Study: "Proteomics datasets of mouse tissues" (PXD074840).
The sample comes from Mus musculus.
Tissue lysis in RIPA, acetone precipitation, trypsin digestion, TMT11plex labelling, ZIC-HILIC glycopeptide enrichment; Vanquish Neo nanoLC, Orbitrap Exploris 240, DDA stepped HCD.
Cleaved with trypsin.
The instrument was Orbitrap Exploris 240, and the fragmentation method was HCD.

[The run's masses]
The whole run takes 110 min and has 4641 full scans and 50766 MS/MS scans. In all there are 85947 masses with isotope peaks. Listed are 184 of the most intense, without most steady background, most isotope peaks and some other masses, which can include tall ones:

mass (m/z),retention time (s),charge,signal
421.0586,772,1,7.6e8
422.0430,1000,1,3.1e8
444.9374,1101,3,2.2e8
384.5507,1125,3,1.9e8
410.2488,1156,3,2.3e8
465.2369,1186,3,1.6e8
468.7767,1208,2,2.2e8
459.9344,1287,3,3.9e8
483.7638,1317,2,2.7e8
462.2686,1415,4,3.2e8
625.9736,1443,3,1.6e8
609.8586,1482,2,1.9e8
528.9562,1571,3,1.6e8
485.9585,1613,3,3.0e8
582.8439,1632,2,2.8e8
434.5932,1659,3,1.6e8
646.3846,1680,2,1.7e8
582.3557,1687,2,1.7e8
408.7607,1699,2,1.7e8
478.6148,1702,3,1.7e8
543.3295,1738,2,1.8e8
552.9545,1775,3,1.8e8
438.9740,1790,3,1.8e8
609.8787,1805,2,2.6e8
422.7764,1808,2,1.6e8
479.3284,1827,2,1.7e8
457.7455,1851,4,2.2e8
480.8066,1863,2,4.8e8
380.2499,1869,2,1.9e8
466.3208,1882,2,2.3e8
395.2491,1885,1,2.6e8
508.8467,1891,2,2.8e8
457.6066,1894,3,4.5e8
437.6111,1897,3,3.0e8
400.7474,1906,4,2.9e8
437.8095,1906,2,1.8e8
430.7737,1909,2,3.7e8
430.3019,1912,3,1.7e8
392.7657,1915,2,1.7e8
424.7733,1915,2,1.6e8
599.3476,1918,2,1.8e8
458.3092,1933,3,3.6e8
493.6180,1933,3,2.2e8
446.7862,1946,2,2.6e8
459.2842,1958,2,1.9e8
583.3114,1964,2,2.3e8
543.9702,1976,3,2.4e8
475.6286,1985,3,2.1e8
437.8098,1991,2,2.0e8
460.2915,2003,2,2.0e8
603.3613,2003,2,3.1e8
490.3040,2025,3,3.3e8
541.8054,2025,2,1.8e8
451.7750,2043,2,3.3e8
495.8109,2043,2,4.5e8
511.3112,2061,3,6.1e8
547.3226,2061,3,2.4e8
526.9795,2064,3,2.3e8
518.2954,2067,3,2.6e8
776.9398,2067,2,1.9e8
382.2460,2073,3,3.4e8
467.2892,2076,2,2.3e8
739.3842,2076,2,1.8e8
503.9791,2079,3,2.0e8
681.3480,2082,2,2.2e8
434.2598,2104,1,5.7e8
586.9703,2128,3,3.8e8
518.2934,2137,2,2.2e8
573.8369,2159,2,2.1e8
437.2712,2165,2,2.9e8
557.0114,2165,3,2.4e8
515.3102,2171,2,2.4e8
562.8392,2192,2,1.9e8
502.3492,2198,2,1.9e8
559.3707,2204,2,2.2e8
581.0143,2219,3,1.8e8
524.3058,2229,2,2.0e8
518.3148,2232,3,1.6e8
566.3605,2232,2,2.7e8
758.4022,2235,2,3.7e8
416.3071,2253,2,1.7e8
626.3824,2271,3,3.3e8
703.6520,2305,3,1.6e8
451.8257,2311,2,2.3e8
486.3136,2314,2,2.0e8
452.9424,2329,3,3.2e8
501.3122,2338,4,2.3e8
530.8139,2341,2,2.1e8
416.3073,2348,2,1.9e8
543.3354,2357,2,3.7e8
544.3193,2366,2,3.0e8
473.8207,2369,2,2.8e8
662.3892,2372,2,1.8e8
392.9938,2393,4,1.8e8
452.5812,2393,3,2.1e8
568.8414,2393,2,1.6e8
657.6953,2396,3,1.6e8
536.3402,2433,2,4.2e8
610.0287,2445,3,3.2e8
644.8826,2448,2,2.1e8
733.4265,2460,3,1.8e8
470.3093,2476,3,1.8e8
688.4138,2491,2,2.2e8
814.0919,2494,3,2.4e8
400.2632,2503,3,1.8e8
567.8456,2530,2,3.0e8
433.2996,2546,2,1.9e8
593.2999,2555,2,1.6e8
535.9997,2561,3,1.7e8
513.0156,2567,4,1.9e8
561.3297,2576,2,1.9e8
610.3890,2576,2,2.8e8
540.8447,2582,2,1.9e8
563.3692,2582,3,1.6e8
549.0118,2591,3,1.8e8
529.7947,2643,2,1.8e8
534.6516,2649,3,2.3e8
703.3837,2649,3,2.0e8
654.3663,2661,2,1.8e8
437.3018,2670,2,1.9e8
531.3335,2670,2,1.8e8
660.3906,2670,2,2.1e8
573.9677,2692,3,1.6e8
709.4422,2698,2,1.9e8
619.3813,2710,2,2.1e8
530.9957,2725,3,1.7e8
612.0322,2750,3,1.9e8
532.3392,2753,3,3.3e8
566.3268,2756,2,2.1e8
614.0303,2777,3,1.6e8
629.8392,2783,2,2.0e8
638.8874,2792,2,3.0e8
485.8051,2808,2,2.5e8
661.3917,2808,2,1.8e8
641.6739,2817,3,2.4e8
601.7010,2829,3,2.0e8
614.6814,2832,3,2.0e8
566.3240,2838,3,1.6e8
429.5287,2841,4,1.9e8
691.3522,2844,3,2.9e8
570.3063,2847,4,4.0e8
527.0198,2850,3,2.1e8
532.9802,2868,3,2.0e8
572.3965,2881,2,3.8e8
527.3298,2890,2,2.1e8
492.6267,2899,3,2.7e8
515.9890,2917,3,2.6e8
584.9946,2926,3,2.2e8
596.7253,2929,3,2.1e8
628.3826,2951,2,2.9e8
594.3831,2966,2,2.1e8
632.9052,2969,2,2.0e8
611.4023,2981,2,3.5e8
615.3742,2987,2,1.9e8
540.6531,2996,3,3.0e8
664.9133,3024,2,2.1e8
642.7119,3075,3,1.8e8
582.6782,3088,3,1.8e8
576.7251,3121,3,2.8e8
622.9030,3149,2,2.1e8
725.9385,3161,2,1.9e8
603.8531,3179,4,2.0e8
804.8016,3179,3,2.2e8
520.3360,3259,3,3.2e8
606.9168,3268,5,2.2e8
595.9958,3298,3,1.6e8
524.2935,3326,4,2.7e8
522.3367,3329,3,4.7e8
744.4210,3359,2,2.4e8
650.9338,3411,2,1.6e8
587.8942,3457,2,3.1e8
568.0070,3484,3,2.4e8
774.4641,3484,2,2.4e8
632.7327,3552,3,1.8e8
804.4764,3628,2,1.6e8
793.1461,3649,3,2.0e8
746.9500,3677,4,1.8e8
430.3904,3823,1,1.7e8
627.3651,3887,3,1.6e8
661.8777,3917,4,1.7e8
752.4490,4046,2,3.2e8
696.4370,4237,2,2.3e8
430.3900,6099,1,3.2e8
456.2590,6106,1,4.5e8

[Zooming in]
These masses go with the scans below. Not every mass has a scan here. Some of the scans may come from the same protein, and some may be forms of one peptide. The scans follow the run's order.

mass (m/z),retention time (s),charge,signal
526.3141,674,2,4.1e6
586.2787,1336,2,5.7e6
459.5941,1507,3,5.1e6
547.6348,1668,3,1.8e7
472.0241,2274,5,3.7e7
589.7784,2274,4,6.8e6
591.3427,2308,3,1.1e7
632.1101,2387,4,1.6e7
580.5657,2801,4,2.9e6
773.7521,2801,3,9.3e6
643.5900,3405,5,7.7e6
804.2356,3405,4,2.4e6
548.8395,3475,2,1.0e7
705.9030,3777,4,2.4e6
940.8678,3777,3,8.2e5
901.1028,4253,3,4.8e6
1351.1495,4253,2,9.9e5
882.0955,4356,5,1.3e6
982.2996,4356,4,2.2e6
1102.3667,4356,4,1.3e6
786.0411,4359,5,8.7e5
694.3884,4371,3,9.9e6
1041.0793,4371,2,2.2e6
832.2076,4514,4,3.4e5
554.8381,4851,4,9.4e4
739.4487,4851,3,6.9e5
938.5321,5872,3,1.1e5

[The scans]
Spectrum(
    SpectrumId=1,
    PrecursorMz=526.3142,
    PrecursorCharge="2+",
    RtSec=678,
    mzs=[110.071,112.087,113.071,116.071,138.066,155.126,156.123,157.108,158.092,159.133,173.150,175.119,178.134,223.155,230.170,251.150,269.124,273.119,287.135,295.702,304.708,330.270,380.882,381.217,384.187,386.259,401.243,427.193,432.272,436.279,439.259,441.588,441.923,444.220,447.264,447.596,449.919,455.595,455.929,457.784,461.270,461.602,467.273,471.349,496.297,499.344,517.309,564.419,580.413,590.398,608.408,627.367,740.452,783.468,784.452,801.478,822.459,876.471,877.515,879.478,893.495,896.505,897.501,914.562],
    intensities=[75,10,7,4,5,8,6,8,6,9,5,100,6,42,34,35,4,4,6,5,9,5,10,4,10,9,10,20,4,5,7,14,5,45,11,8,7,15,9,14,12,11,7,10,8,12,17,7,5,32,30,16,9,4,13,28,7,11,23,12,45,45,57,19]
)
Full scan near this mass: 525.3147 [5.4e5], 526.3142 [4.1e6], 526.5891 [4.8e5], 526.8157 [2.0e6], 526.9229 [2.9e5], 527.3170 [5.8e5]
Interpreted peaks:
- imm H, 110.071
- imm R-NH3, 112.087
- y1-H2O+, 157.108
- y1-NH3+, 158.092
- y1+, 175.119
- a2+, 223.155
- whole tag, 230.170
- b2+, 251.150
- y2-NH3+, 273.119
- y5++, 401.243
- y4-NH3+, 427.193
- b6++, 439.259
- y4+, 444.220
- y6++, 457.784
- int LK[TMT6plex], 471.349
- precursor-H2O++, 517.309
- a3+, 580.413
- b3-H2O+, 590.398
- b3+, 608.408
- int K[TMT6plex]PGD, 627.367
- y5-H2O+, 783.468
- y5-NH3+, 784.452
- y5+, 801.478
- b6+, 877.515
- y6+, 914.562
Peptide: HLK[TMT6plex]PGDR (80%)
Source protein: Sorbitol dehydrogenase (Sord, Q64442), if the peptide is right

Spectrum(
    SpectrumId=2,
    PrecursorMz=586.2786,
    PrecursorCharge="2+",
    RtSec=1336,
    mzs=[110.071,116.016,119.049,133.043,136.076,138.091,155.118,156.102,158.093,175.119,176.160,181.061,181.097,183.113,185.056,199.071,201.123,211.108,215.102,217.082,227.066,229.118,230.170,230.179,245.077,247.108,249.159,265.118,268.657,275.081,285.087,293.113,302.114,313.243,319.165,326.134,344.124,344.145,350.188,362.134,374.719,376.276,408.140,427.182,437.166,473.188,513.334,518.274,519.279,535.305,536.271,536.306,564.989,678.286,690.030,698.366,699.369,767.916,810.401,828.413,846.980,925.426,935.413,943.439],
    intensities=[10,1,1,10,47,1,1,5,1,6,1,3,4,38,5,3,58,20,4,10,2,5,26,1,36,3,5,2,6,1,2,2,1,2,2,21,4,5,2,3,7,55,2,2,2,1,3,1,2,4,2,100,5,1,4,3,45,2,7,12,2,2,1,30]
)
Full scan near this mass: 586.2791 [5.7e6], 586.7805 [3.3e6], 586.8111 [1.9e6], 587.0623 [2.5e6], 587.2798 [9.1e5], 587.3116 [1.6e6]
Interpreted peaks:
- imm C(cam), 133.043
- imm Y, 136.076
- a2+, 201.123
- b2-H2O+, 211.108
- int VD, 215.102
- int DE-CO, 217.082
- int DE-H2O, 227.066
- b2+, 229.118
- whole tag, 230.170
- int DE, 245.077
- int EY-CO, 265.118
- int EY, 293.113
- b3-H2O+, 326.134
- b3+, 344.145
- y1+, 376.276
- int DEY, 408.140
- b4+, 473.188
- y2-NH3+, 519.279
- y2+, 536.306
- y3+, 699.369
- y4-H2O+, 810.401
- y4+, 828.413
- y5-H2O+, 925.426
- y5+, 943.439
Peptide: EVDEYC[Carbamidomethyl]K[TMT6plex] (98%)
Source protein: Sorbitol dehydrogenase (Sord, Q64442)

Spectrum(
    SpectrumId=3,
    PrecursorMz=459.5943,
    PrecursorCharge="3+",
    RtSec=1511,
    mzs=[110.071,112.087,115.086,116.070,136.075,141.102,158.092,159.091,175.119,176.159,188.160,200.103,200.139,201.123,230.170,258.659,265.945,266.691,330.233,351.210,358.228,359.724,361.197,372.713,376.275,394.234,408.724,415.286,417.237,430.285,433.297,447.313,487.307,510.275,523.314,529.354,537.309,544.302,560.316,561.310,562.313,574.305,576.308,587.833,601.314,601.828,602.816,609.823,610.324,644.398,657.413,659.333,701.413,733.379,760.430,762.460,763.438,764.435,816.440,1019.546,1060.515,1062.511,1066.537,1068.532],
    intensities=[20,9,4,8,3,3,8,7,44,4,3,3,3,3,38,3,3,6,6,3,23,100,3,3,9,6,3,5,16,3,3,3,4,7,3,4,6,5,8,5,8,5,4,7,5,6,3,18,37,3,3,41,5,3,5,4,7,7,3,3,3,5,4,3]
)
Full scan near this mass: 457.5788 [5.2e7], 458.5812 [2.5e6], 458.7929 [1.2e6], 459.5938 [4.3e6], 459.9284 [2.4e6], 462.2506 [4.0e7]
Interpreted peaks:
- imm R-NH3, 112.087
- y1-NH3+, 158.092
- imm W, 159.091
- y1+, 175.119
- whole tag, 230.170
- a1+, 330.233
- y4-NH3++, 351.210
- b1+, 358.228
- y4++, 359.724
- y5-NH3++, 408.724
- int GK[TMT6plex], 415.286
- y5++, 417.237
- int K[TMT6plex]E, 487.307
- y6++, 510.275
- b5++, 537.309
- b2+, 544.302
- b6++, 601.828
- y3-NH3+, 644.398
- b3+, 659.333
- y4-NH3+, 701.413
- y5-NH3+, 816.440
- y6+, 1019.546
Peptide: [TMT6plex]-QWN[Deamidated]GK[TMT6plex]ER (98%)
Source protein: Apoptosis-inducing factor 1, mitochondrial (Aifm1, Q9Z0X1)

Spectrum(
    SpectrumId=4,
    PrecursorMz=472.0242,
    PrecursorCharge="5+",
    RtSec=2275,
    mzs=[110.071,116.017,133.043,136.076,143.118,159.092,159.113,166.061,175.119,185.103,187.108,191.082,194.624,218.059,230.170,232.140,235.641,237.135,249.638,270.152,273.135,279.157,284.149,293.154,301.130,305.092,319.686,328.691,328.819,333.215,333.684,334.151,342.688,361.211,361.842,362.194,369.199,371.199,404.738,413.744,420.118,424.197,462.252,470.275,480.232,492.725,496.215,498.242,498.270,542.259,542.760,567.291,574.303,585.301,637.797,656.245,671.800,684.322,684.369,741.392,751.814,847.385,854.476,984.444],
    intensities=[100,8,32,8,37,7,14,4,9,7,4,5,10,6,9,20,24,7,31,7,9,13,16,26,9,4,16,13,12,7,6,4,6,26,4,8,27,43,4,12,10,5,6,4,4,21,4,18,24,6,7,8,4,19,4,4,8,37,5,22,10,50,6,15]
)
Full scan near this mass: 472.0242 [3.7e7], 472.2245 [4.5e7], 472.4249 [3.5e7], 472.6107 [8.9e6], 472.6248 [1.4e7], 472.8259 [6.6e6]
Interpreted peaks:
- imm H, 110.071
- imm C(cam), 133.043
- imm Y, 136.076
- imm W, 159.092
- int SV-CO, 159.113
- y1+, 175.119
- y3++, 185.103
- int SV, 187.108
- int C[Carbamidomethyl]G, 218.059
- whole tag, 230.170
- y2+, 232.140
- int VH, 237.135
- b2++, 249.638
- int HY-CO, 273.135
- b3-H2O++, 284.149
- b3++, 293.154
- int HY, 301.130
- int C[Carbamidomethyl]GS, 305.092
- y7+++, 328.819
- a1+, 333.215
- b4-H2O++, 333.684
- y5-NH3++, 334.151
- b4++, 342.688
- b1+, 361.211
- y8+++, 361.842
- b5-H2O++, 362.194
- y3+, 369.199
- b5++, 371.199
- int C[Carbamidomethyl]GSD, 420.118
- y6++, 424.197
- a2+, 470.275
- y4-H2O+, 480.232
- y7++, 492.725
- y4+, 498.242
- b2+, 498.270
- y8++, 542.259
- y8++ isotope, 542.760
- b3-H2O+, 567.291
- b3+, 585.301
- y11++, 671.800
- y5+, 684.322
- b4+, 684.369
- b5+, 741.392
- y12++, 751.814
- y6+, 847.385
- b6+, 854.476
- y7+, 984.444
Peptide: [TMT6plex]-MHSVGIC[Carbamidomethyl]GSDVHYWEHGR (99%)
Source protein: Sorbitol dehydrogenase (Sord, Q64442)

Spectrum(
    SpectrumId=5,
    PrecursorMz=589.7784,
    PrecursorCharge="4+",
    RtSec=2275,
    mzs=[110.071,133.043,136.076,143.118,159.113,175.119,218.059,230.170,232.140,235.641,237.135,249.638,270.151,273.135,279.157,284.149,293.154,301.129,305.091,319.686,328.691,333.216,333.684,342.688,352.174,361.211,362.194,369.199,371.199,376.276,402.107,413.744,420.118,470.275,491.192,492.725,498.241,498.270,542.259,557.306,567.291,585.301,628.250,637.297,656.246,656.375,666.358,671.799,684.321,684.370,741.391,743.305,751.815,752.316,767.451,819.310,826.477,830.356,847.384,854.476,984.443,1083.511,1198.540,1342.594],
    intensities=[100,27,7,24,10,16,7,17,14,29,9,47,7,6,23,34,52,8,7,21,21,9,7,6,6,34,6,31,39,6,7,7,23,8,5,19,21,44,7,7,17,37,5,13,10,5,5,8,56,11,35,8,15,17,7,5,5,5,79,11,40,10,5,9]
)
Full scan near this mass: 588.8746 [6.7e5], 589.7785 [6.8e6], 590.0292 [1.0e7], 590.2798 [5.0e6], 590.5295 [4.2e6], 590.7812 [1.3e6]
The same neutral mass as scan 4, in a different charge state and at about the same time. Shared peaks include that scan's y4+, y5+, y6+, y7+, y7++, y8++, y11++ and y12++.
Interpreted peaks:
- imm H, 110.071
- imm C(cam), 133.043
- imm Y, 136.076
- y1+, 175.119
- int C[Carbamidomethyl]G, 218.059
- whole tag, 230.170
- y2+, 232.140
- int VH, 237.135
- b2++, 249.638
- int HY-CO, 273.135
- b3-H2O++, 284.149
- b3++, 293.154
- int HY, 301.129
- int C[Carbamidomethyl]GS, 305.091
- a1+, 333.216
- b4-H2O++, 333.684
- b4++, 342.688
- y3-NH3+, 352.174
- b1+, 361.211
- b5-H2O++, 362.194
- y3+, 369.199
- b5++, 371.199
- int C[Carbamidomethyl]GSD, 420.118
- a2+, 470.275
- y7++, 492.725
- y4+, 498.241
- b2+, 498.270
- y8++, 542.259
- a3+, 557.306
- b3-H2O+, 567.291
- b3+, 585.301
- b10++, 637.297
- a4+, 656.375
- b4-H2O+, 666.358
- y11++, 671.799
- y5+, 684.321
- b4+, 684.370
- b5+, 741.391
- y12-NH3++, 743.305
- y12++, 751.815
- y12++ isotope, 752.316
- a6+, 826.477
- y6-NH3+, 830.356
- y6+, 847.384
- b6+, 854.476
- y7+, 984.443
- y8+, 1083.511
- y9+, 1198.540
- y11+, 1342.594
Peptide: [TMT6plex]-MHSVGIC[Carbamidomethyl]GSDVHYWEHGR (99%)
Source protein: Sorbitol dehydrogenase (Sord, Q64442)

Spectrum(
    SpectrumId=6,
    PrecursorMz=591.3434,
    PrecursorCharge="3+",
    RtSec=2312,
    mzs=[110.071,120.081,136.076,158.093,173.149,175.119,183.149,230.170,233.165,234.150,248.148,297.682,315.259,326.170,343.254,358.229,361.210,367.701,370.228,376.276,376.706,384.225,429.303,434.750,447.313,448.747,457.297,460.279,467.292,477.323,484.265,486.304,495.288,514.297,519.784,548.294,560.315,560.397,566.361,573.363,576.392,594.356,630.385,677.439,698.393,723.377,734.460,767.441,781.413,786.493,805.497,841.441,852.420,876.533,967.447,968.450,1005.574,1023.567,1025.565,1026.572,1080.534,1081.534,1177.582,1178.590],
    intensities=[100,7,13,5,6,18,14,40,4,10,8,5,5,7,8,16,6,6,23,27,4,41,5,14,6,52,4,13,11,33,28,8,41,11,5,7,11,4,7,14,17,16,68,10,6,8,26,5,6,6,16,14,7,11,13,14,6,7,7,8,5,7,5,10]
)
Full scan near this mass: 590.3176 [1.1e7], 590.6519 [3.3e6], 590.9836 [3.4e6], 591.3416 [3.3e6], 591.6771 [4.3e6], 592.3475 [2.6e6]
Interpreted peaks:
- imm H, 110.071
- whole tag, 230.170
- b1+, 361.210
- y1+, 376.276
- b5++, 384.225
- b6++, 448.747
- b2+, 460.279
- y2+, 477.323
- b7++, 484.265
- b8++, 519.784
- b9++, 548.294
- b3+, 573.363
- y3+, 576.392
- b4+, 630.385
- y4+, 677.439
- y5+, 734.460
- b5+, 767.441
- y6+, 805.497
- y7+, 876.533
- y8+, 1005.574
Peptide: [TMT6plex]-MVLGHEAAGTVTK[TMT6plex] (99%)
Source protein: Sorbitol dehydrogenase (Sord, Q64442)

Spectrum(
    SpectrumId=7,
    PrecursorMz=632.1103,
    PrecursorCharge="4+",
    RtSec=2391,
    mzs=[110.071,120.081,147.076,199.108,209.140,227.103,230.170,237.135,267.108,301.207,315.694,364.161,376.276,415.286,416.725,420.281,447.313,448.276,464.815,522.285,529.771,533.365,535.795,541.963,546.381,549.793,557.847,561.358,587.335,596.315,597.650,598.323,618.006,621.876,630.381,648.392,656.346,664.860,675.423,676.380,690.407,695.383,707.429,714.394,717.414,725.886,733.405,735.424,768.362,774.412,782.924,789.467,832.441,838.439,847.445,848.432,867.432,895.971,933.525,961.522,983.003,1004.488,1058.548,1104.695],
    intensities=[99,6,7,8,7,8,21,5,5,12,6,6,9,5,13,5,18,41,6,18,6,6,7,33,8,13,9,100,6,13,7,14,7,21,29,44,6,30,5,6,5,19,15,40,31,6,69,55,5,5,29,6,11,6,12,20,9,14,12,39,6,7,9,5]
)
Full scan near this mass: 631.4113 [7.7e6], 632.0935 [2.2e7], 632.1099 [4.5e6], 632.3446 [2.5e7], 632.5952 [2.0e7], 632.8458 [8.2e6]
Interpreted peaks:
- imm H, 110.071
- whole tag, 230.170
- y1+, 376.276
- y2+, 447.313
- b4++, 464.815
- b10+++, 541.963
- y3+, 546.381
- b6++, 557.847
- b7++, 621.876
- y4+, 675.423
- b8++, 690.407
- y5+, 789.467
Peptide: [TMT6plex]-IIK[TMT6plex]DGEQHEDLNEVAK[TMT6plex] (99%)
Source protein: Apoptosis-inducing factor 1, mitochondrial (Aifm1, Q9Z0X1)

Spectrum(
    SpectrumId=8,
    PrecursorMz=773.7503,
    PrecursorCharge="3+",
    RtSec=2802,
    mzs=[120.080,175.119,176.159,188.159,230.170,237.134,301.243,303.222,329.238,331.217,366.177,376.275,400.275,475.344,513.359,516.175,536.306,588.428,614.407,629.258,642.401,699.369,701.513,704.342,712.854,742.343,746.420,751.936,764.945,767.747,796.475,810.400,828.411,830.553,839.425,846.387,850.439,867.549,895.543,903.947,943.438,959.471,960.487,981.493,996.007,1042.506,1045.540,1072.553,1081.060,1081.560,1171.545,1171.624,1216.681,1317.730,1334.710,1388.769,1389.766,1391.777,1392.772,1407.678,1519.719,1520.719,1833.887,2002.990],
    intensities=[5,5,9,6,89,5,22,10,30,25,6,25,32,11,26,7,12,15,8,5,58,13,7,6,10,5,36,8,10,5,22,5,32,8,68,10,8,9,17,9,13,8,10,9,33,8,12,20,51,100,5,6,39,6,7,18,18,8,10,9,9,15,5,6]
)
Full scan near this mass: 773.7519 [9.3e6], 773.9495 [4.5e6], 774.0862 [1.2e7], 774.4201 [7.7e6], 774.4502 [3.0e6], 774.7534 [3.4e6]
Against scan 2, this peptide measures about 1147.69 Da heavier. The peaks in common include that scan's y1+, y2+, y3+, y4+ and y5+.
Interpreted peaks:
- whole tag, 230.170
- a1+, 301.243
- b1+, 329.238
- y1+, 376.275
- b2+, 400.275
- b3+, 513.359
- y2+, 536.306
- a4+, 614.407
- b4+, 642.401
- y3+, 699.369
- y9-NH3++, 704.342
- y9++, 712.854
- b12++, 746.420
- precursor-H2O+++, 767.747
- b6+, 796.475
- y4-H2O+, 810.400
- y4+, 828.411
- y12++, 839.425
- a7+, 867.549
- b7+, 895.543
- y13++, 903.947
- y5+, 943.438
- y14++, 960.487
- y15++, 996.007
- y6+, 1042.506
- y7+, 1171.545
- y9-NH3+, 1407.678
Peptide: [TMT6plex]-VAIEPGVPREVDEYC[Carbamidomethyl]K[TMT6plex] (99%)
Source protein: Sorbitol dehydrogenase (Sord, Q64442)
Probably mixed in: [TMT6plex]-TPC[Carbamidomethyl]EEILVK[TMT6plex]/2 at m/z 773.95, with y2+ 475.344, y3+ 588.428, y4+ 701.513, y5+ 830.553, b5+ 846.387, b6+ 959.471, b7+ 1072.553, b8+ 1171.624, y8+ 1216.681

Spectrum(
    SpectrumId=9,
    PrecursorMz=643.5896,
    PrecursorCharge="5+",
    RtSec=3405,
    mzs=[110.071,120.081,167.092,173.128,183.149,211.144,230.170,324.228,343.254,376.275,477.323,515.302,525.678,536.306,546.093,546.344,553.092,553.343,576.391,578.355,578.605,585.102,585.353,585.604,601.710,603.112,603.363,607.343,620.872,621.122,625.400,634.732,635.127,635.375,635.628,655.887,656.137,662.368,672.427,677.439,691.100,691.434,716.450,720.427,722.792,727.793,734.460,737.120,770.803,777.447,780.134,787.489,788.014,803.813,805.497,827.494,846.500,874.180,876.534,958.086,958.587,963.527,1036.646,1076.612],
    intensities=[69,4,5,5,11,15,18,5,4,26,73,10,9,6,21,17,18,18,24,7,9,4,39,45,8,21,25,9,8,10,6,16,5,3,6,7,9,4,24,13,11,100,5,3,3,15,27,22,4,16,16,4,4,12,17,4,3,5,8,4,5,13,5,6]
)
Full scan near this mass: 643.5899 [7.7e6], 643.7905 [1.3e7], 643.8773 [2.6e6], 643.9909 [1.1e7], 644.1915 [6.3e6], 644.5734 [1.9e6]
Compared with scan 6, this peptide measures about 1441.90 Da heavier. Recurring here: scan 6's y1+, y2+, y3+, y4+, y5+, y6+ and y7+.
Interpreted peaks:
- imm H, 110.071
- imm F, 120.081
- whole tag, 230.170
- b1+, 343.254
- y1+, 376.275
- y2+, 477.323
- b3+, 515.302
- b8+++, 525.678
- y3+, 576.391
- b10+++, 601.710
- b11+++, 634.732
- b4+, 662.368
- b12+++, 672.427
- y4+, 677.439
- b13+++, 691.434
- y5-H2O+, 716.450
- y5+, 734.460
- b14+++, 737.120
- b15+++, 780.134
- y6-H2O+, 787.489
- b8++, 788.014
- b16+++, 803.813
- y6+, 805.497
- b17+++, 827.494
- b18+++, 846.500
- y7+, 876.534
- b13++, 1036.646
Peptide: [TMT6plex]-IGDFVVK[TMT6plex]K[TMT6plex]PMVLGHEAAGTVTK[TMT6plex] (99%)
Source protein: Sorbitol dehydrogenase (Sord, Q64442)

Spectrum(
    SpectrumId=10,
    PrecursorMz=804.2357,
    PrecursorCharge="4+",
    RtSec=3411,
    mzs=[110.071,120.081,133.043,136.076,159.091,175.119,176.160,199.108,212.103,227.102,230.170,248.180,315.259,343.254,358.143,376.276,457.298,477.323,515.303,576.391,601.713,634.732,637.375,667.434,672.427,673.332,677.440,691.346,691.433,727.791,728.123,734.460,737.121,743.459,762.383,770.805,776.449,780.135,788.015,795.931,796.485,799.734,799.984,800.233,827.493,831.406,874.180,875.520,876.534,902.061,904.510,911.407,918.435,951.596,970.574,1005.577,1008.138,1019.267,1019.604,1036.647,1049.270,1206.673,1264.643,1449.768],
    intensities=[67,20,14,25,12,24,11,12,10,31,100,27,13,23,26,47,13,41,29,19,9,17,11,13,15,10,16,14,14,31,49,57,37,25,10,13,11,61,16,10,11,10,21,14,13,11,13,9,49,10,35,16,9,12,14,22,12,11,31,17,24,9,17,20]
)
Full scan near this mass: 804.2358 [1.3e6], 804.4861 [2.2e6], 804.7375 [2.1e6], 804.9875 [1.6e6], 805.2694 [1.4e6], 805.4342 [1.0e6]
Same neutral mass as scan 9, at another charge and at about the same time. Shared peaks include that scan's b15+++, b17+++, y1+, y2+, y3+, y4+, y5+ and y7+.
Interpreted peaks:
- imm H, 110.071
- imm F, 120.081
- whole tag, 230.170
- a1+, 315.259
- b1+, 343.254
- y1+, 376.276
- y2+, 477.323
- b3+, 515.303
- y3+, 576.391
- b10+++, 601.713
- b11+++, 634.732
- b12+++, 672.427
- y4+, 677.440
- b13+++, 691.433
- y5+, 734.460
- b14+++, 737.121
- b15+++, 780.135
- b8++, 788.015
- precursor-H2O++++, 799.734
- precursor-NH3++++, 799.984
- precursor-NH3++++ isotope, 800.233
- b17+++, 827.493
- y7+, 876.534
- b10++, 902.061
- b11++, 951.596
- y8+, 1005.577
- b12++, 1008.138
- b13++, 1036.647
Peptide: [TMT6plex]-IGDFVVK[TMT6plex]K[TMT6plex]PMVLGHEAAGTVTK[TMT6plex] (99%)
Source protein: Sorbitol dehydrogenase (Sord, Q64442)

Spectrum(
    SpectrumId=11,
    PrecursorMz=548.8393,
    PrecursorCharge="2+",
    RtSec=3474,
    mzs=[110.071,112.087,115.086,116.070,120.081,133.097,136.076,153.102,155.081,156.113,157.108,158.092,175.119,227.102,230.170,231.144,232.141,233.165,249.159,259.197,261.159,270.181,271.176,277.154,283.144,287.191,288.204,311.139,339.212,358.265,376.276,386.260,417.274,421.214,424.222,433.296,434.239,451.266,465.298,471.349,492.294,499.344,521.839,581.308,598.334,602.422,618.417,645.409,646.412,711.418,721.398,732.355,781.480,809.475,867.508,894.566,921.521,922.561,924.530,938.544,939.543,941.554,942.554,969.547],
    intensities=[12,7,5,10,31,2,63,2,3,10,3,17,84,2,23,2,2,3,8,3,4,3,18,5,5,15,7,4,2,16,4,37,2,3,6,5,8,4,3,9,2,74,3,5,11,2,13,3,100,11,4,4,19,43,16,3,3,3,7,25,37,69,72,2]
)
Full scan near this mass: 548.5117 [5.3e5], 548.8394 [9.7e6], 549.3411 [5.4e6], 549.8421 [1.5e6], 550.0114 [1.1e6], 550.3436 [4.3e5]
Interpreted peaks:
- imm R-NH3, 112.087
- imm F, 120.081
- imm Y, 136.076
- y1-H2O+, 157.108
- y1-NH3+, 158.092
- y1+, 175.119
- whole tag, 230.170
- int IF-CO, 233.165
- int YL-CO, 249.159
- a1+, 259.197
- int IF, 261.159
- y2-NH3+, 271.176
- int YL, 277.154
- int FY-CO, 283.144
- b1+, 287.191
- y2+, 288.204
- int FY, 311.139
- a2+, 358.265
- b2+, 386.260
- int IFY, 424.222
- y3-NH3+, 434.239
- y3+, 451.266
- a3+, 471.349
- b3+, 499.344
- y4-NH3+, 581.308
- y4+, 598.334
- a4+, 618.417
- b4+, 646.412
- y5+, 711.418
- a5+, 781.480
- b5+, 809.475
- a6+, 894.566
- b6+, 922.561
Peptide: [TMT6plex]-GVIFYLR (99%)
Source protein: Apoptosis-inducing factor 1, mitochondrial (Aifm1, Q9Z0X1)

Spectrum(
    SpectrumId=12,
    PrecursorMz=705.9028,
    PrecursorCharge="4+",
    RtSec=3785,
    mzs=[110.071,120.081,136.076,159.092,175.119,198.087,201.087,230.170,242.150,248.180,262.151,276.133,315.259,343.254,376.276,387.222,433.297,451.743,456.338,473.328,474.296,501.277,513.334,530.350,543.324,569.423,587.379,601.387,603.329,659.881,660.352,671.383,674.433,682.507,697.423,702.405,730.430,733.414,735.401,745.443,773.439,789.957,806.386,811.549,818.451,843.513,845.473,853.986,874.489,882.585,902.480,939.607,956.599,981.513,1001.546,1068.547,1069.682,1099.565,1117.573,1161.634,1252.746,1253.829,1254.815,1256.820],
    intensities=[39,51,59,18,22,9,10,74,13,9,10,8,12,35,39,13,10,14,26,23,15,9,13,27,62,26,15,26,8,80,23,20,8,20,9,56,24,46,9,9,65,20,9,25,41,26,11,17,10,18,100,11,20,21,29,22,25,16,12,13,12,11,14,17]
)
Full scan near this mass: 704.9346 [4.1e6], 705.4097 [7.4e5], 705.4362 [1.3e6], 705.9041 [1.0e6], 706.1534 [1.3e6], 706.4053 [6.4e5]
Interpreted peaks:
- imm F, 120.081
- whole tag, 230.170
- y1+, 376.276
- y2+, 433.297
- b4+, 603.329
- y8++, 659.881
- b5+, 660.352
- y9++, 733.414
- y5+, 735.401
- a6+, 745.443
- b6+, 773.439
- y10++, 789.957
- y11-NH3++, 845.473
- y11++, 853.986
- b7+, 902.480
- b8+, 1001.546
Peptide: [TMT6plex]-SQASGIEVIQLFPEK[TMT6plex]GNMGK[TMT6plex] (99%)
Source protein: Apoptosis-inducing factor 1, mitochondrial (Aifm1, Q9Z0X1)

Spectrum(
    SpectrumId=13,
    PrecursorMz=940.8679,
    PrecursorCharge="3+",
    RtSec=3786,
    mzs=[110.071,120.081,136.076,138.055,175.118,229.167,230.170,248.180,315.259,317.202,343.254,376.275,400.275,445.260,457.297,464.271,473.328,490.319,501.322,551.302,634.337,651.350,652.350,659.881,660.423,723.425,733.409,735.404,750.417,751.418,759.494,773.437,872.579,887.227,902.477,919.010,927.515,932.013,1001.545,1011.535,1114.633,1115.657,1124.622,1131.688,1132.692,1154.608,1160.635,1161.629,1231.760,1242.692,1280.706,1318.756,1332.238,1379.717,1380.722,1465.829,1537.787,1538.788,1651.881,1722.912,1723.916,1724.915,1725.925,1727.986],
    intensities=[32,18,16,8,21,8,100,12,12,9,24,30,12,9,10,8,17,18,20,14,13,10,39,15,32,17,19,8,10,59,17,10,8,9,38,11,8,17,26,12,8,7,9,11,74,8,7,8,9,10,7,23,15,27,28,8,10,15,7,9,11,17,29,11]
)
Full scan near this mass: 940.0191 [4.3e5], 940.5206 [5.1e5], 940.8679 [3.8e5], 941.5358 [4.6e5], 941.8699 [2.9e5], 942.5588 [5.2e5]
The same neutral mass as scan 12, at another charge and at about the same time. The peaks in common include scan 12's b6+, b7+, b8+, y1+, y5+, y8++ and y9++.
Interpreted peaks:
- imm F, 120.081
- whole tag, 230.170
- b1+, 317.202
- y1+, 376.275
- b2+, 445.260
- y8++, 659.881
- y9++, 733.409
- y5+, 735.404
- b6+, 773.437
- b7+, 902.477
- b8+, 1001.545
- b9+, 1114.633
- b10+, 1242.692
- y8+, 1318.756
- y9+, 1465.829
Peptide: [TMT6plex]-SQASGIEVIQLFPEK[TMT6plex]GNMGK[TMT6plex] (99%)
Source protein: Apoptosis-inducing factor 1, mitochondrial (Aifm1, Q9Z0X1)

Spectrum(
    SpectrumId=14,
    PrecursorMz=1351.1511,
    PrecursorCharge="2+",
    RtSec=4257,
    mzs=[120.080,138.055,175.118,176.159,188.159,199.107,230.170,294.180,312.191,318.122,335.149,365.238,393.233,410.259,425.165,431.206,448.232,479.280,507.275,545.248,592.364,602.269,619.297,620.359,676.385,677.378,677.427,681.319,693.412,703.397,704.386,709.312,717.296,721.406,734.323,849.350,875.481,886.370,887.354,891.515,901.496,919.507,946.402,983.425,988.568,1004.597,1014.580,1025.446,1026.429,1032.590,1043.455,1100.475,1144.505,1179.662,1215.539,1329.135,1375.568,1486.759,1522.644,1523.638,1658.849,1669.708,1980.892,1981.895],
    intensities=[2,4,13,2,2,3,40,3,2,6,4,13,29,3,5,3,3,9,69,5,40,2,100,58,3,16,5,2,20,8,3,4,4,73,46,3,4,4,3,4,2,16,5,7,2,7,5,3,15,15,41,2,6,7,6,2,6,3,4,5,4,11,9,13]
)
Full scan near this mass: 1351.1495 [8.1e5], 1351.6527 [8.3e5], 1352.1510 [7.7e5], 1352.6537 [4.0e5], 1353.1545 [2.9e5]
Interpreted peaks:
- imm F, 120.080
- y1+, 175.118
- int TP, 199.107
- whole tag, 230.170
- int LTP-H2O, 294.180
- int LTP, 312.191
- y2-NH3+, 318.122
- y2+, 335.149
- a1+, 365.238
- b1+, 393.233
- int PPDD, 425.165
- y3-NH3+, 431.206
- y3+, 448.232
- a2+, 479.280
- b2+, 507.275
- y4-NH3+, 545.248
- a3+, 592.364
- y5-NH3+, 602.269
- y5+, 619.297
- b3+, 620.359
- a4+, 693.412
- b4-H2O+, 703.397
- b4-NH3+, 704.386
- y6-NH3+, 717.296
- b4+, 721.406
- y6+, 734.323
- y7+, 849.350
- a6+, 891.515
- b6-H2O+, 901.496
- b6+, 919.507
- y8+, 946.402
- a7+, 1004.597
- b7-H2O+, 1014.580
- y9-H2O+, 1025.446
- y9-NH3+, 1026.429
- b7+, 1032.590
- y9+, 1043.455
- y10+, 1144.505
- b8+, 1179.662
- y11+, 1215.539
- y12+, 1375.568
- b10+, 1486.759
- y13+, 1522.644
- y13+ isotope, 1523.638
- b12+, 1658.849
- y14+, 1669.708
- y17+, 1980.892
- y17+ isotope, 1981.895
Peptide: [TMT6plex]-YNLTPTIFFC[Carbamidomethyl]ATPPDDGNLC[Carbamidomethyl]R (99%)
Source protein: Sorbitol dehydrogenase (Sord, Q64442)

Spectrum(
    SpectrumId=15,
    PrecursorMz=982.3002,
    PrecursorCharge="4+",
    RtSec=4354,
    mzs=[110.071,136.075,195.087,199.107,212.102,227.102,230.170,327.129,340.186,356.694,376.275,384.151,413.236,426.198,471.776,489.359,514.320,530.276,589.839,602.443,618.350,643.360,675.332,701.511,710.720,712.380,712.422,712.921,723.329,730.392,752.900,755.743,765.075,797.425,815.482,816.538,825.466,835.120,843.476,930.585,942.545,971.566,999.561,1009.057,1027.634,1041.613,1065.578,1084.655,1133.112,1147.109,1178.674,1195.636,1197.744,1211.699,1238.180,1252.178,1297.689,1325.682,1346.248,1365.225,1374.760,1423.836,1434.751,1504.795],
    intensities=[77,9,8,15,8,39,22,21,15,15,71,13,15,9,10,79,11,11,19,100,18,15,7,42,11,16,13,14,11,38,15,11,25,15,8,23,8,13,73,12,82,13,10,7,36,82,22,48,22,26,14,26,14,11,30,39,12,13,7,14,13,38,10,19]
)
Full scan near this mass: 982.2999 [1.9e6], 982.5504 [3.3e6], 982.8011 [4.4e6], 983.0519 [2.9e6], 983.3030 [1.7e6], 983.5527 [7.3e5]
Interpreted peaks:
- imm H, 110.071
- imm Y, 136.075
- int HG, 195.087
- int PE-CO, 199.107
- int PN, 212.102
- int PE, 227.102
- whole tag, 230.170
- int PND, 327.129
- int IPE, 340.186
- y1+, 376.275
- int GPND, 384.151
- int PNDV, 426.198
- y2+, 489.359
- y7++, 514.320
- b3+, 530.276
- b9++, 589.839
- y3+, 602.443
- b10++, 618.350
- b4+, 643.360
- y4+, 701.511
- b18+++, 710.720
- b5-H2O+, 712.380
- y11++, 712.422
- y11++ isotope, 712.921
- b5+, 730.392
- b13++, 752.900
- b19+++, 765.075
- b20+++, 797.425
- a6+, 815.482
- y5+, 816.538
- b6-H2O+, 825.466
- b21+++, 835.120
- b6+, 843.476
- y6+, 930.585
- b7+, 942.545
- y7+, 1027.634
- b8+, 1041.613
- b18++, 1065.578
- y8+, 1084.655
- b19++, 1147.109
- b9+, 1178.674
- b20++, 1195.636
- y9+, 1197.744
- y19++, 1211.699
- b21++, 1252.178
- y22++, 1346.248
- b23++, 1365.225
- y23++, 1374.760
- y11+, 1423.836
- b13+, 1504.795
Peptide: [TMT6plex]-GENLSLVVHGPGDIRLENYPIPELGPNDVLLK[TMT6plex] (99%)
Source protein: Sorbitol dehydrogenase (Sord, Q64442)

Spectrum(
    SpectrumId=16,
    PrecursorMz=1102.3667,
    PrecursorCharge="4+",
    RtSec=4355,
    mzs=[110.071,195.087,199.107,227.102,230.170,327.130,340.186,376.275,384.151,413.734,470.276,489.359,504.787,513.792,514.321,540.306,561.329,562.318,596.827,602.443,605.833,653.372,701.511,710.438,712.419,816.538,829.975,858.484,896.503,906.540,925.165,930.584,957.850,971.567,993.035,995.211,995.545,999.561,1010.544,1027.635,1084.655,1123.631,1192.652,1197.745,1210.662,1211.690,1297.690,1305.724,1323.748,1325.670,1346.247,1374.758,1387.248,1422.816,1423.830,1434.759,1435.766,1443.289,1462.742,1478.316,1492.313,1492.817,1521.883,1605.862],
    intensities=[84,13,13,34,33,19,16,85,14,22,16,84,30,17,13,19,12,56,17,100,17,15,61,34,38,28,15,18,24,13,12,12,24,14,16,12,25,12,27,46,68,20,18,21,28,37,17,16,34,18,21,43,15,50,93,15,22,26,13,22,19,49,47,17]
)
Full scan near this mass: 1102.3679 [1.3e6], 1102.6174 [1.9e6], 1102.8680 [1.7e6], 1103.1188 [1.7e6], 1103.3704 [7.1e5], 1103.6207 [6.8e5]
Relative to scan 15, this peptide measures about 480.27 Da heavier. Recurring here: that scan's y7++, y8+, y9+, y11+, y11++, y19++, y22++ and y23++. Moved by the same mass: scan 15's b3+ to 1010.544 (b8+ here), b4+ to 1123.631 (b9+ here), b5+ to 1210.662 (b10+ here), b6+ to 1323.748 (b11+ here), b7+ to 1422.816 (b12+ here).
Interpreted peaks:
- imm H, 110.071
- int HG, 195.087
- int PE-CO, 199.107
- int PE, 227.102
- whole tag, 230.170
- int PND, 327.130
- int IPE, 340.186
- y1+, 376.275
- int GPND, 384.151
- y2+, 489.359
- y7++, 514.321
- b9++, 562.318
- b10-H2O++, 596.827
- y3+, 602.443
- b10++, 605.833
- b11-H2O++, 653.372
- y4+, 701.511
- b5+, 710.438
- y11++, 712.419
- y5+, 816.538
- b14++, 829.975
- b15++, 858.484
- b7+, 896.503
- b24+++, 925.165
- y6+, 930.584
- b18++, 993.035
- b26+++, 995.211
- y25+++, 995.545
- b8+, 1010.544
- y7+, 1027.635
- y8+, 1084.655
- b9+, 1123.631
- b10-H2O+, 1192.652
- y9+, 1197.745
- b10+, 1210.662
- y19++, 1211.690
- b11+, 1323.748
- y22++, 1346.247
- y23++, 1374.758
- b24++, 1387.248
- b12+, 1422.816
- y11+, 1423.830
- b25++, 1435.766
- y24++, 1443.289
- b26++, 1492.313
- y25++, 1492.817
- b13+, 1521.883
Peptide: [Acetyl]-AAPAK[TMT6plex]GENLSLVVHGPGDIRLENYPIPELGPNDVLLK[TMT6plex] (99%)
Source protein: Sorbitol dehydrogenase (Sord, Q64442)

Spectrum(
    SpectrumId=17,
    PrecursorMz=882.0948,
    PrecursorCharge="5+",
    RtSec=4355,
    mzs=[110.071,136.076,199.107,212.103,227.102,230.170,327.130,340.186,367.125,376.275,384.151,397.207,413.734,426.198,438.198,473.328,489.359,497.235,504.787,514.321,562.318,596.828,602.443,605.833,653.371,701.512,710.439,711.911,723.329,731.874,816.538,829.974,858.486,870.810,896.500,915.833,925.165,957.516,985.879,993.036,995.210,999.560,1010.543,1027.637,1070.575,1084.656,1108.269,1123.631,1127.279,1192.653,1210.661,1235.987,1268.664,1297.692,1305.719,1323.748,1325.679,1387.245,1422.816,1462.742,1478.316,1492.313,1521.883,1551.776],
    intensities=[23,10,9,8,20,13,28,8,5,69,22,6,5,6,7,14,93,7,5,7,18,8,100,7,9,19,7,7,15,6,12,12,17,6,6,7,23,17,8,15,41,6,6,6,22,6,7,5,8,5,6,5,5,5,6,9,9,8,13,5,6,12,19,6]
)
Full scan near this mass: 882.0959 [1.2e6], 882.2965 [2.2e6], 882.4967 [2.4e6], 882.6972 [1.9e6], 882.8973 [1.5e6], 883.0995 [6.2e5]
Same neutral mass as scan 16, at another charge and at about the same time. Recurring here: that scan's y1+, y2+, y3+, y4+, y5+, y7+, y7++ and y8+.
Interpreted peaks:
- imm H, 110.071
- imm Y, 136.076
- int PE-CO, 199.107
- int PN, 212.103
- int PE, 227.102
- whole tag, 230.170
- int PND, 327.130
- int IPE, 340.186
- y1+, 376.275
- int GPND, 384.151
- int PELG, 397.207
- int PNDV, 426.198
- y2+, 489.359
- y7++, 514.321
- b9++, 562.318
- b10-H2O++, 596.828
- y3+, 602.443
- b10++, 605.833
- b11-H2O++, 653.371
- y4+, 701.512
- b5+, 710.439
- b12++, 711.911
- y5+, 816.538
- b14++, 829.974
- b15++, 858.486
- b23+++, 870.810
- b7+, 896.500
- b24+++, 925.165
- b25+++, 957.516
- b18++, 993.036
- b26+++, 995.210
- b8+, 1010.543
- y7+, 1027.637
- b28+++, 1070.575
- y8+, 1084.656
- b29+++, 1108.269
- b9+, 1123.631
- b30+++, 1127.279
- b10-H2O+, 1192.653
- b10+, 1210.661
- b33+++, 1235.987
- b23++, 1305.719
- b11+, 1323.748
- b24++, 1387.245
- b12+, 1422.816
- b26++, 1492.313
- b13+, 1521.883
Peptide: [Acetyl]-AAPAK[TMT6plex]GENLSLVVHGPGDIRLENYPIPELGPNDVLLK[TMT6plex] (99%)
Source protein: Sorbitol dehydrogenase (Sord, Q64442)

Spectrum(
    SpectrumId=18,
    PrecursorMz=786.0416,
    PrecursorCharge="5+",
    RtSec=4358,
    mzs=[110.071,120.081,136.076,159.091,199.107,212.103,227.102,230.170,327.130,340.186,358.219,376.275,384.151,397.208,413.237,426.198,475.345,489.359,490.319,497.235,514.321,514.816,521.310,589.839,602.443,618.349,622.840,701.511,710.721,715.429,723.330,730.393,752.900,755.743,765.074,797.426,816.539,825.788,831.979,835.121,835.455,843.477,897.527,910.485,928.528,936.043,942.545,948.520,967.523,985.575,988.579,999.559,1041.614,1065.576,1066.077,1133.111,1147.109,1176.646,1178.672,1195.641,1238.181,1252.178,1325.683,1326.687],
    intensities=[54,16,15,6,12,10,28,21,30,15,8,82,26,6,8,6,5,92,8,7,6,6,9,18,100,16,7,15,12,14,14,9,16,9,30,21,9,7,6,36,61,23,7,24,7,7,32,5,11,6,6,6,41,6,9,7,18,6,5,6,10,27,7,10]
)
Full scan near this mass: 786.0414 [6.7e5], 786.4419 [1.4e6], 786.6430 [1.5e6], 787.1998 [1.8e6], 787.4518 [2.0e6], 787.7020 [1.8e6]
The same neutral mass as scan 15, at another charge and at about the same time. The peaks in common include that scan's b21++, b21+++, y1+, y2+, y3+, y4+, y5+ and y7++.
Interpreted peaks:
- imm H, 110.071
- imm Y, 136.076
- int PE-CO, 199.107
- int PN, 212.103
- int PE, 227.102
- whole tag, 230.170
- int PND, 327.130
- int IPE, 340.186
- y1+, 376.275
- int GPND, 384.151
- int PELG, 397.208
- int PNDV, 426.198
- y2+, 489.359
- y7++, 514.321
- b9++, 589.839
- y3+, 602.443
- b10++, 618.349
- y4+, 701.511
- b18+++, 710.721
- b5+, 730.393
- b13++, 752.900
- b19+++, 765.074
- b20+++, 797.426
- y5+, 816.539
- b21+++, 835.121
- b21+++ isotope, 835.455
- b6+, 843.477
- b23+++, 910.485
- b7+, 942.545
- b8+, 1041.614
- b18++, 1065.576
- b18++ isotope, 1066.077
- b19++, 1147.109
- b9+, 1178.672
- b20++, 1195.641
- b21++, 1252.178
Peptide: [TMT6plex]-GENLSLVVHGPGDIRLENYPIPELGPNDVLLK[TMT6plex] (99%)
Source protein: Sorbitol dehydrogenase (Sord, Q64442)

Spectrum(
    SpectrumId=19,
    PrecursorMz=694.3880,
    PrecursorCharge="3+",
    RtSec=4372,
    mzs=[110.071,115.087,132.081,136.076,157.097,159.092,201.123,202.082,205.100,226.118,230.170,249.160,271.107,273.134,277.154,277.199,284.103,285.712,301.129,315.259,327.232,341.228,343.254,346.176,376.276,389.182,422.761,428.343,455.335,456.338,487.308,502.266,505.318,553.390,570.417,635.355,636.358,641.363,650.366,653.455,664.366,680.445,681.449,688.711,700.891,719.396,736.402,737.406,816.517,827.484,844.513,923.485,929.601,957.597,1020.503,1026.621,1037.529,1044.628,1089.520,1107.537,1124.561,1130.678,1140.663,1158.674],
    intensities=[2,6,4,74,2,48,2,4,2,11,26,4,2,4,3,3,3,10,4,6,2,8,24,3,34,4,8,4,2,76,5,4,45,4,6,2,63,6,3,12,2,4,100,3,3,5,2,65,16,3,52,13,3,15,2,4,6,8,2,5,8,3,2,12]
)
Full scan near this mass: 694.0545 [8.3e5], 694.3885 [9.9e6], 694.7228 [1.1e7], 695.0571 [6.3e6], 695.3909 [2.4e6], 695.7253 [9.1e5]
Interpreted peaks:
- imm Y, 136.076
- imm W, 159.092
- int LS, 201.123
- int SN, 202.082
- int PQ, 226.118
- whole tag, 230.170
- int YL-CO, 249.160
- int NW-CO, 273.134
- int YL, 277.154
- int NW, 301.129
- a1+, 315.259
- b1+, 343.254
- y1+, 376.276
- int PQY, 389.182
- a2+, 428.343
- b2+, 456.338
- y2-H2O+, 487.308
- int LPQY, 502.266
- y2+, 505.318
- b3+, 553.390
- y3+, 636.358
- a4+, 653.455
- b4+, 681.449
- precursor-NH3+++, 688.711
- y4-H2O+, 719.396
- y4+, 737.406
- a5+, 816.517
- b5-NH3+, 827.484
- b5+, 844.513
- y5+, 923.485
- a6+, 929.601
- b6+, 957.597
- y6-NH3+, 1020.503
- b7-H2O+, 1026.621
- y6+, 1037.529
- b7+, 1044.628
- y7-NH3+, 1107.537
- y7+, 1124.561
- a8+, 1130.678
- b8-H2O+, 1140.663
- b8+, 1158.674
Peptide: [TMT6plex]-ILPQYLSNWTMEK[TMT6plex] (99%)
Source protein: Apoptosis-inducing factor 1, mitochondrial (Aifm1, Q9Z0X1)

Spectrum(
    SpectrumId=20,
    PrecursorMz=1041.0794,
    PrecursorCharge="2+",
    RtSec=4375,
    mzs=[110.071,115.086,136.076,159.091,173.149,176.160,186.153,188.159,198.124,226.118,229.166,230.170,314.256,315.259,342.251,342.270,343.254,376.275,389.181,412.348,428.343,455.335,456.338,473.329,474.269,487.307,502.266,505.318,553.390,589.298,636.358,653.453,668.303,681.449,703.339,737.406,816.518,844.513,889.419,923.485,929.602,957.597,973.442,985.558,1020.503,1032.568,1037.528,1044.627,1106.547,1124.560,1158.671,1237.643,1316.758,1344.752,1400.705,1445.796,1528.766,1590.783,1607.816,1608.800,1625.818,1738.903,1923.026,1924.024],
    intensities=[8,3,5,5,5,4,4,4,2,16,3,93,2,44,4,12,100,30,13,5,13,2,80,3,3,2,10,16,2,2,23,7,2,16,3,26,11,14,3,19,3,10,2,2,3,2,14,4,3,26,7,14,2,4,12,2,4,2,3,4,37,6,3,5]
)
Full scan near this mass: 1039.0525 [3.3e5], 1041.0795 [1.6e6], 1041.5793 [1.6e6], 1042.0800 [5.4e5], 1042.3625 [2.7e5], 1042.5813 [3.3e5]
Same neutral mass as scan 19, in a different charge state and at about the same time. Recurring here: scan 19's b8+, y1+, y2+, y3+, y4+, y5+, y6+ and y7+.
Interpreted peaks:
- imm Y, 136.076
- imm W, 159.091
- int PQ-CO, 198.124
- int PQ, 226.118
- whole tag, 230.170
- a1+, 315.259
- b1+, 343.254
- y1+, 376.275
- int PQY, 389.181
- a2+, 428.343
- b2+, 456.338
- y2-H2O+, 487.307
- int LPQY, 502.266
- y2+, 505.318
- b3+, 553.390
- int PQYLS, 589.298
- y3+, 636.358
- a4+, 653.453
- b4+, 681.449
- int PQYLSN, 703.339
- y4+, 737.406
- a5+, 816.518
- b5+, 844.513
- y5+, 923.485
- a6+, 929.602
- b6+, 957.597
- y6-NH3+, 1020.503
- precursor-NH3++, 1032.568
- y6+, 1037.528
- b7+, 1044.627
- y7-H2O+, 1106.547
- y7+, 1124.560
- b8+, 1158.671
- y8+, 1237.643
- a9+, 1316.758
- b9+, 1344.752
- y9+, 1400.705
- b10+, 1445.796
- y10+, 1528.766
- y11-H2O+, 1607.816
- y11-NH3+, 1608.800
- y11+, 1625.818
- y12+, 1738.903
Peptide: [TMT6plex]-ILPQYLSNWTMEK[TMT6plex] (99%)
Source protein: Apoptosis-inducing factor 1, mitochondrial (Aifm1, Q9Z0X1)

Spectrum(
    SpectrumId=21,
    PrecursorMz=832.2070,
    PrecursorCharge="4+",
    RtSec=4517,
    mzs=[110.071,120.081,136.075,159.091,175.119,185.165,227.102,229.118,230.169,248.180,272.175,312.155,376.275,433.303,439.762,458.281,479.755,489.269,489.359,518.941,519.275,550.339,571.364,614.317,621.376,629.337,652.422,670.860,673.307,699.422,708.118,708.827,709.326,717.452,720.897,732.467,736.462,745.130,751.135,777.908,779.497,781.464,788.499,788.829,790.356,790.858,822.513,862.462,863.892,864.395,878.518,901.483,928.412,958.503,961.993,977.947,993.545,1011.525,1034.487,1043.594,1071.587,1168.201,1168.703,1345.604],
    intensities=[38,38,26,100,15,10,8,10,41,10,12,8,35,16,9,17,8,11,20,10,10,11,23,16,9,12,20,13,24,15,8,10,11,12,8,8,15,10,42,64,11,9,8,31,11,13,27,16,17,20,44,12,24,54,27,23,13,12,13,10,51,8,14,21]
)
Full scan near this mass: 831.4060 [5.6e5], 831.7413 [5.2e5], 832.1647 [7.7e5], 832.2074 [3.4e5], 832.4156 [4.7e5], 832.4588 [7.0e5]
Interpreted peaks:
- imm H, 110.071
- imm F, 120.081
- imm Y, 136.075
- whole tag, 230.169
- int VDP, 312.155
- y1+, 376.275
- y5++, 439.762
- y2+, 489.359
- b11+++, 518.941
- b11+++ isotope, 519.275
- b8++, 614.317
- y3+, 652.422
- b9++, 670.860
- b11++, 777.908
- y4+, 781.464
- b5+, 862.462
- y5+, 878.518
- b15++, 961.993
- y6+, 993.545
- b16++, 1011.525
Peptide: [TMT6plex]-RDFVDHIDLVDPVDGVVLVDPEYLK[TMT6plex] (99%)
Source protein: Beta-arrestin-1 (Arrb1, Q8BWG8)

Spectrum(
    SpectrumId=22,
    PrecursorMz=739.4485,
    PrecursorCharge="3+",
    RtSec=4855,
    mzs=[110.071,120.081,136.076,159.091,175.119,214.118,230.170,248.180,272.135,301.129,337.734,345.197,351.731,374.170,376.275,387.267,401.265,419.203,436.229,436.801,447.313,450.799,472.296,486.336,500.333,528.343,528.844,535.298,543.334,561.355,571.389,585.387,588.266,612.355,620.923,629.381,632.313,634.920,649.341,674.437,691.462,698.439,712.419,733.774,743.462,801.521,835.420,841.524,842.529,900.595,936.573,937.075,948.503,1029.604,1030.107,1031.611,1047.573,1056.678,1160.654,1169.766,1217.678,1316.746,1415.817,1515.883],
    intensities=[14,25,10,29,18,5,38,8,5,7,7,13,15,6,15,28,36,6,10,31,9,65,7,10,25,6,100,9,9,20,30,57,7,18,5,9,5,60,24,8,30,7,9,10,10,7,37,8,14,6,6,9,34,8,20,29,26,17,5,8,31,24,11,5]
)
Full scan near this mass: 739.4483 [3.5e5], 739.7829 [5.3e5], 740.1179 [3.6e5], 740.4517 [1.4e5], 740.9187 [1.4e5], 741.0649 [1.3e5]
Interpreted peaks:
- imm F, 120.081
- imm W, 159.091
- y1+, 175.119
- int NV, 214.118
- whole tag, 230.170
- y2-NH3+, 272.135
- int WN, 301.129
- b1+, 345.197
- b2++, 351.731
- b3++, 401.265
- y3-NH3+, 419.203
- y3+, 436.229
- b4++, 450.799
- b5++, 500.333
- b6++, 528.844
- y4+, 535.298
- b7++, 585.387
- y5-NH3+, 632.313
- b8++, 634.920
- y5+, 649.341
- b9++, 691.462
- precursor-NH3+++, 733.774
- b3+, 801.521
- y6+, 835.420
- b11++, 841.524
- b4+, 900.595
- y14++, 936.573
- y14++ isotope, 937.075
- y7+, 948.503
- y8+, 1047.573
- b6+, 1056.678
- y9+, 1160.654
- b7+, 1169.766
- y10+, 1217.678
- y11+, 1316.746
- y12+, 1415.817
Peptide: [TMT6plex]-DK[TMT6plex]VVVGIVLWNVFNR (99%)
Source protein: Apoptosis-inducing factor 1, mitochondrial (Aifm1, Q9Z0X1)

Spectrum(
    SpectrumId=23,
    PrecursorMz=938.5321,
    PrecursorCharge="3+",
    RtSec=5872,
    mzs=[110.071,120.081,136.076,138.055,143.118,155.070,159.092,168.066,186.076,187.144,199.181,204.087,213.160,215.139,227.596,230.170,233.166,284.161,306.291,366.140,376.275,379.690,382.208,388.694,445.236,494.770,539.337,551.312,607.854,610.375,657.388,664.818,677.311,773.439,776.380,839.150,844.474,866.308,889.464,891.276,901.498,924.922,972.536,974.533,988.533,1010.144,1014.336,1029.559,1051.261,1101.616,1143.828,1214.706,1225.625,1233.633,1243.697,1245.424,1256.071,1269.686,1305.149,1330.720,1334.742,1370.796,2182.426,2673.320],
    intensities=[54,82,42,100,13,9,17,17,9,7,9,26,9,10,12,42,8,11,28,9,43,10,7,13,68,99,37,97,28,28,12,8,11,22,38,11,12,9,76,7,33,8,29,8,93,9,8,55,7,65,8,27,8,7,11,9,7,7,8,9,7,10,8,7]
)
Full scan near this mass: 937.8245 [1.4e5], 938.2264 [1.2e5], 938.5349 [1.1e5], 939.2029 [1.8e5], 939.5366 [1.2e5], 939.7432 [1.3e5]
Interpreted peaks:
- imm Y, 136.076
- int TI-CO, 187.144
- int VL, 213.160
- int TI, 215.139
- whole tag, 230.170
- y1+, 376.275
- y2+, 539.337
- y3+, 610.375
- b4+, 677.311
- y4+, 773.439
- b5+, 776.380
- y5+, 844.474
- b6+, 889.464
- y6+, 901.498
- y7+, 972.536
- b7+, 988.533
- y8+, 1029.559
- b8+, 1101.616
- b9+, 1214.706
- y10+, 1243.697
- y11+, 1330.720
- b11+, 1370.796
Peptide: [TMT6plex]-MDNSVLVLIVGLSTIGAGAYAYK[TMT6plex] (99%)
Source protein: Apoptosis-inducing factor 1, mitochondrial (Aifm1, Q9Z0X1)

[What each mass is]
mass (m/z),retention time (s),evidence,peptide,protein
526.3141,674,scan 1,HLK[TMT6plex]PGDR (uncertain),"Sord, if the peptide is right"
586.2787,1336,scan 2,EVDEYC[Carbamidomethyl]K[TMT6plex],Sord
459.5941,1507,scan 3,[TMT6plex]-QWN[Deamidated]GK[TMT6plex]ER,Aifm1
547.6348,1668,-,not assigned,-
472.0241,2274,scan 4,[TMT6plex]-MHSVGIC[Carbamidomethyl]GSDVHYWEHGR,Sord
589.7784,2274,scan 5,[TMT6plex]-MHSVGIC[Carbamidomethyl]GSDVHYWEHGR,Sord
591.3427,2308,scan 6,[TMT6plex]-MVLGHEAAGTVTK[TMT6plex],Sord
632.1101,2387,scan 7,[TMT6plex]-IIK[TMT6plex]DGEQHEDLNEVAK[TMT6plex],Aifm1
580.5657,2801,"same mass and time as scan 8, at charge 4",[TMT6plex]-VAIEPGVPREVDEYC[Carbamidomethyl]K[TMT6plex],Sord
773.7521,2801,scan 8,[TMT6plex]-VAIEPGVPREVDEYC[Carbamidomethyl]K[TMT6plex],Sord
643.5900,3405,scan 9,[TMT6plex]-IGDFVVK[TMT6plex]K[TMT6plex]PMVLGHEAAGTVTK[TMT6plex],Sord
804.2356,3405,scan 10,[TMT6plex]-IGDFVVK[TMT6plex]K[TMT6plex]PMVLGHEAAGTVTK[TMT6plex],Sord
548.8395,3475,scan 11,[TMT6plex]-GVIFYLR,Aifm1
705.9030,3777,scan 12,[TMT6plex]-SQASGIEVIQLFPEK[TMT6plex]GNMGK[TMT6plex],Aifm1
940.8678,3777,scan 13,[TMT6plex]-SQASGIEVIQLFPEK[TMT6plex]GNMGK[TMT6plex],Aifm1
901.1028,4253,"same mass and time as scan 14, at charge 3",[TMT6plex]-YNLTPTIFFC[Carbamidomethyl]ATPPDDGNLC[Carbamidomethyl]R,Sord
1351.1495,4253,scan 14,[TMT6plex]-YNLTPTIFFC[Carbamidomethyl]ATPPDDGNLC[Carbamidomethyl]R,Sord
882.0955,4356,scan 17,[Acetyl]-AAPAK[TMT6plex]GENLSLVVHGPGDIRLENYPIPELGPNDVLLK[TMT6plex],Sord
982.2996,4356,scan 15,[TMT6plex]-GENLSLVVHGPGDIRLENYPIPELGPNDVLLK[TMT6plex],Sord
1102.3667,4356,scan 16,[Acetyl]-AAPAK[TMT6plex]GENLSLVVHGPGDIRLENYPIPELGPNDVLLK[TMT6plex],Sord
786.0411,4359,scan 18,[TMT6plex]-GENLSLVVHGPGDIRLENYPIPELGPNDVLLK[TMT6plex],Sord
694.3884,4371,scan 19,[TMT6plex]-ILPQYLSNWTMEK[TMT6plex],Aifm1
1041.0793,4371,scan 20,[TMT6plex]-ILPQYLSNWTMEK[TMT6plex],Aifm1
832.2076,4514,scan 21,[TMT6plex]-RDFVDHIDLVDPVDGVVLVDPEYLK[TMT6plex],Arrb1
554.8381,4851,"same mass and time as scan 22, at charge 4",[TMT6plex]-DK[TMT6plex]VVVGIVLWNVFNR,Aifm1
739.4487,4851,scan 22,[TMT6plex]-DK[TMT6plex]VVVGIVLWNVFNR,Aifm1
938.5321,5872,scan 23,[TMT6plex]-MDNSVLVLIVGLSTIGAGAYAYK[TMT6plex],Aifm1

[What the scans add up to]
- Scans 2, 4, 5, 6, 8, 9, 10, 14, 15, 16, 17 and 18: 8 peptides of Sorbitol dehydrogenase (Sord, Q64442). These scans cover residues 2-78, 92-107 and 111-131 of its 357 residues. Scan 1 may belong here too.
- Scans 3, 7, 11, 12, 13, 19, 20, 22 and 23: 7 peptides of Apoptosis-inducing factor 1, mitochondrial (Aifm1, Q9Z0X1). These scans cover residues 63-85, 194-200, 322-354, 562-583 and 590-605 of its 612 residues.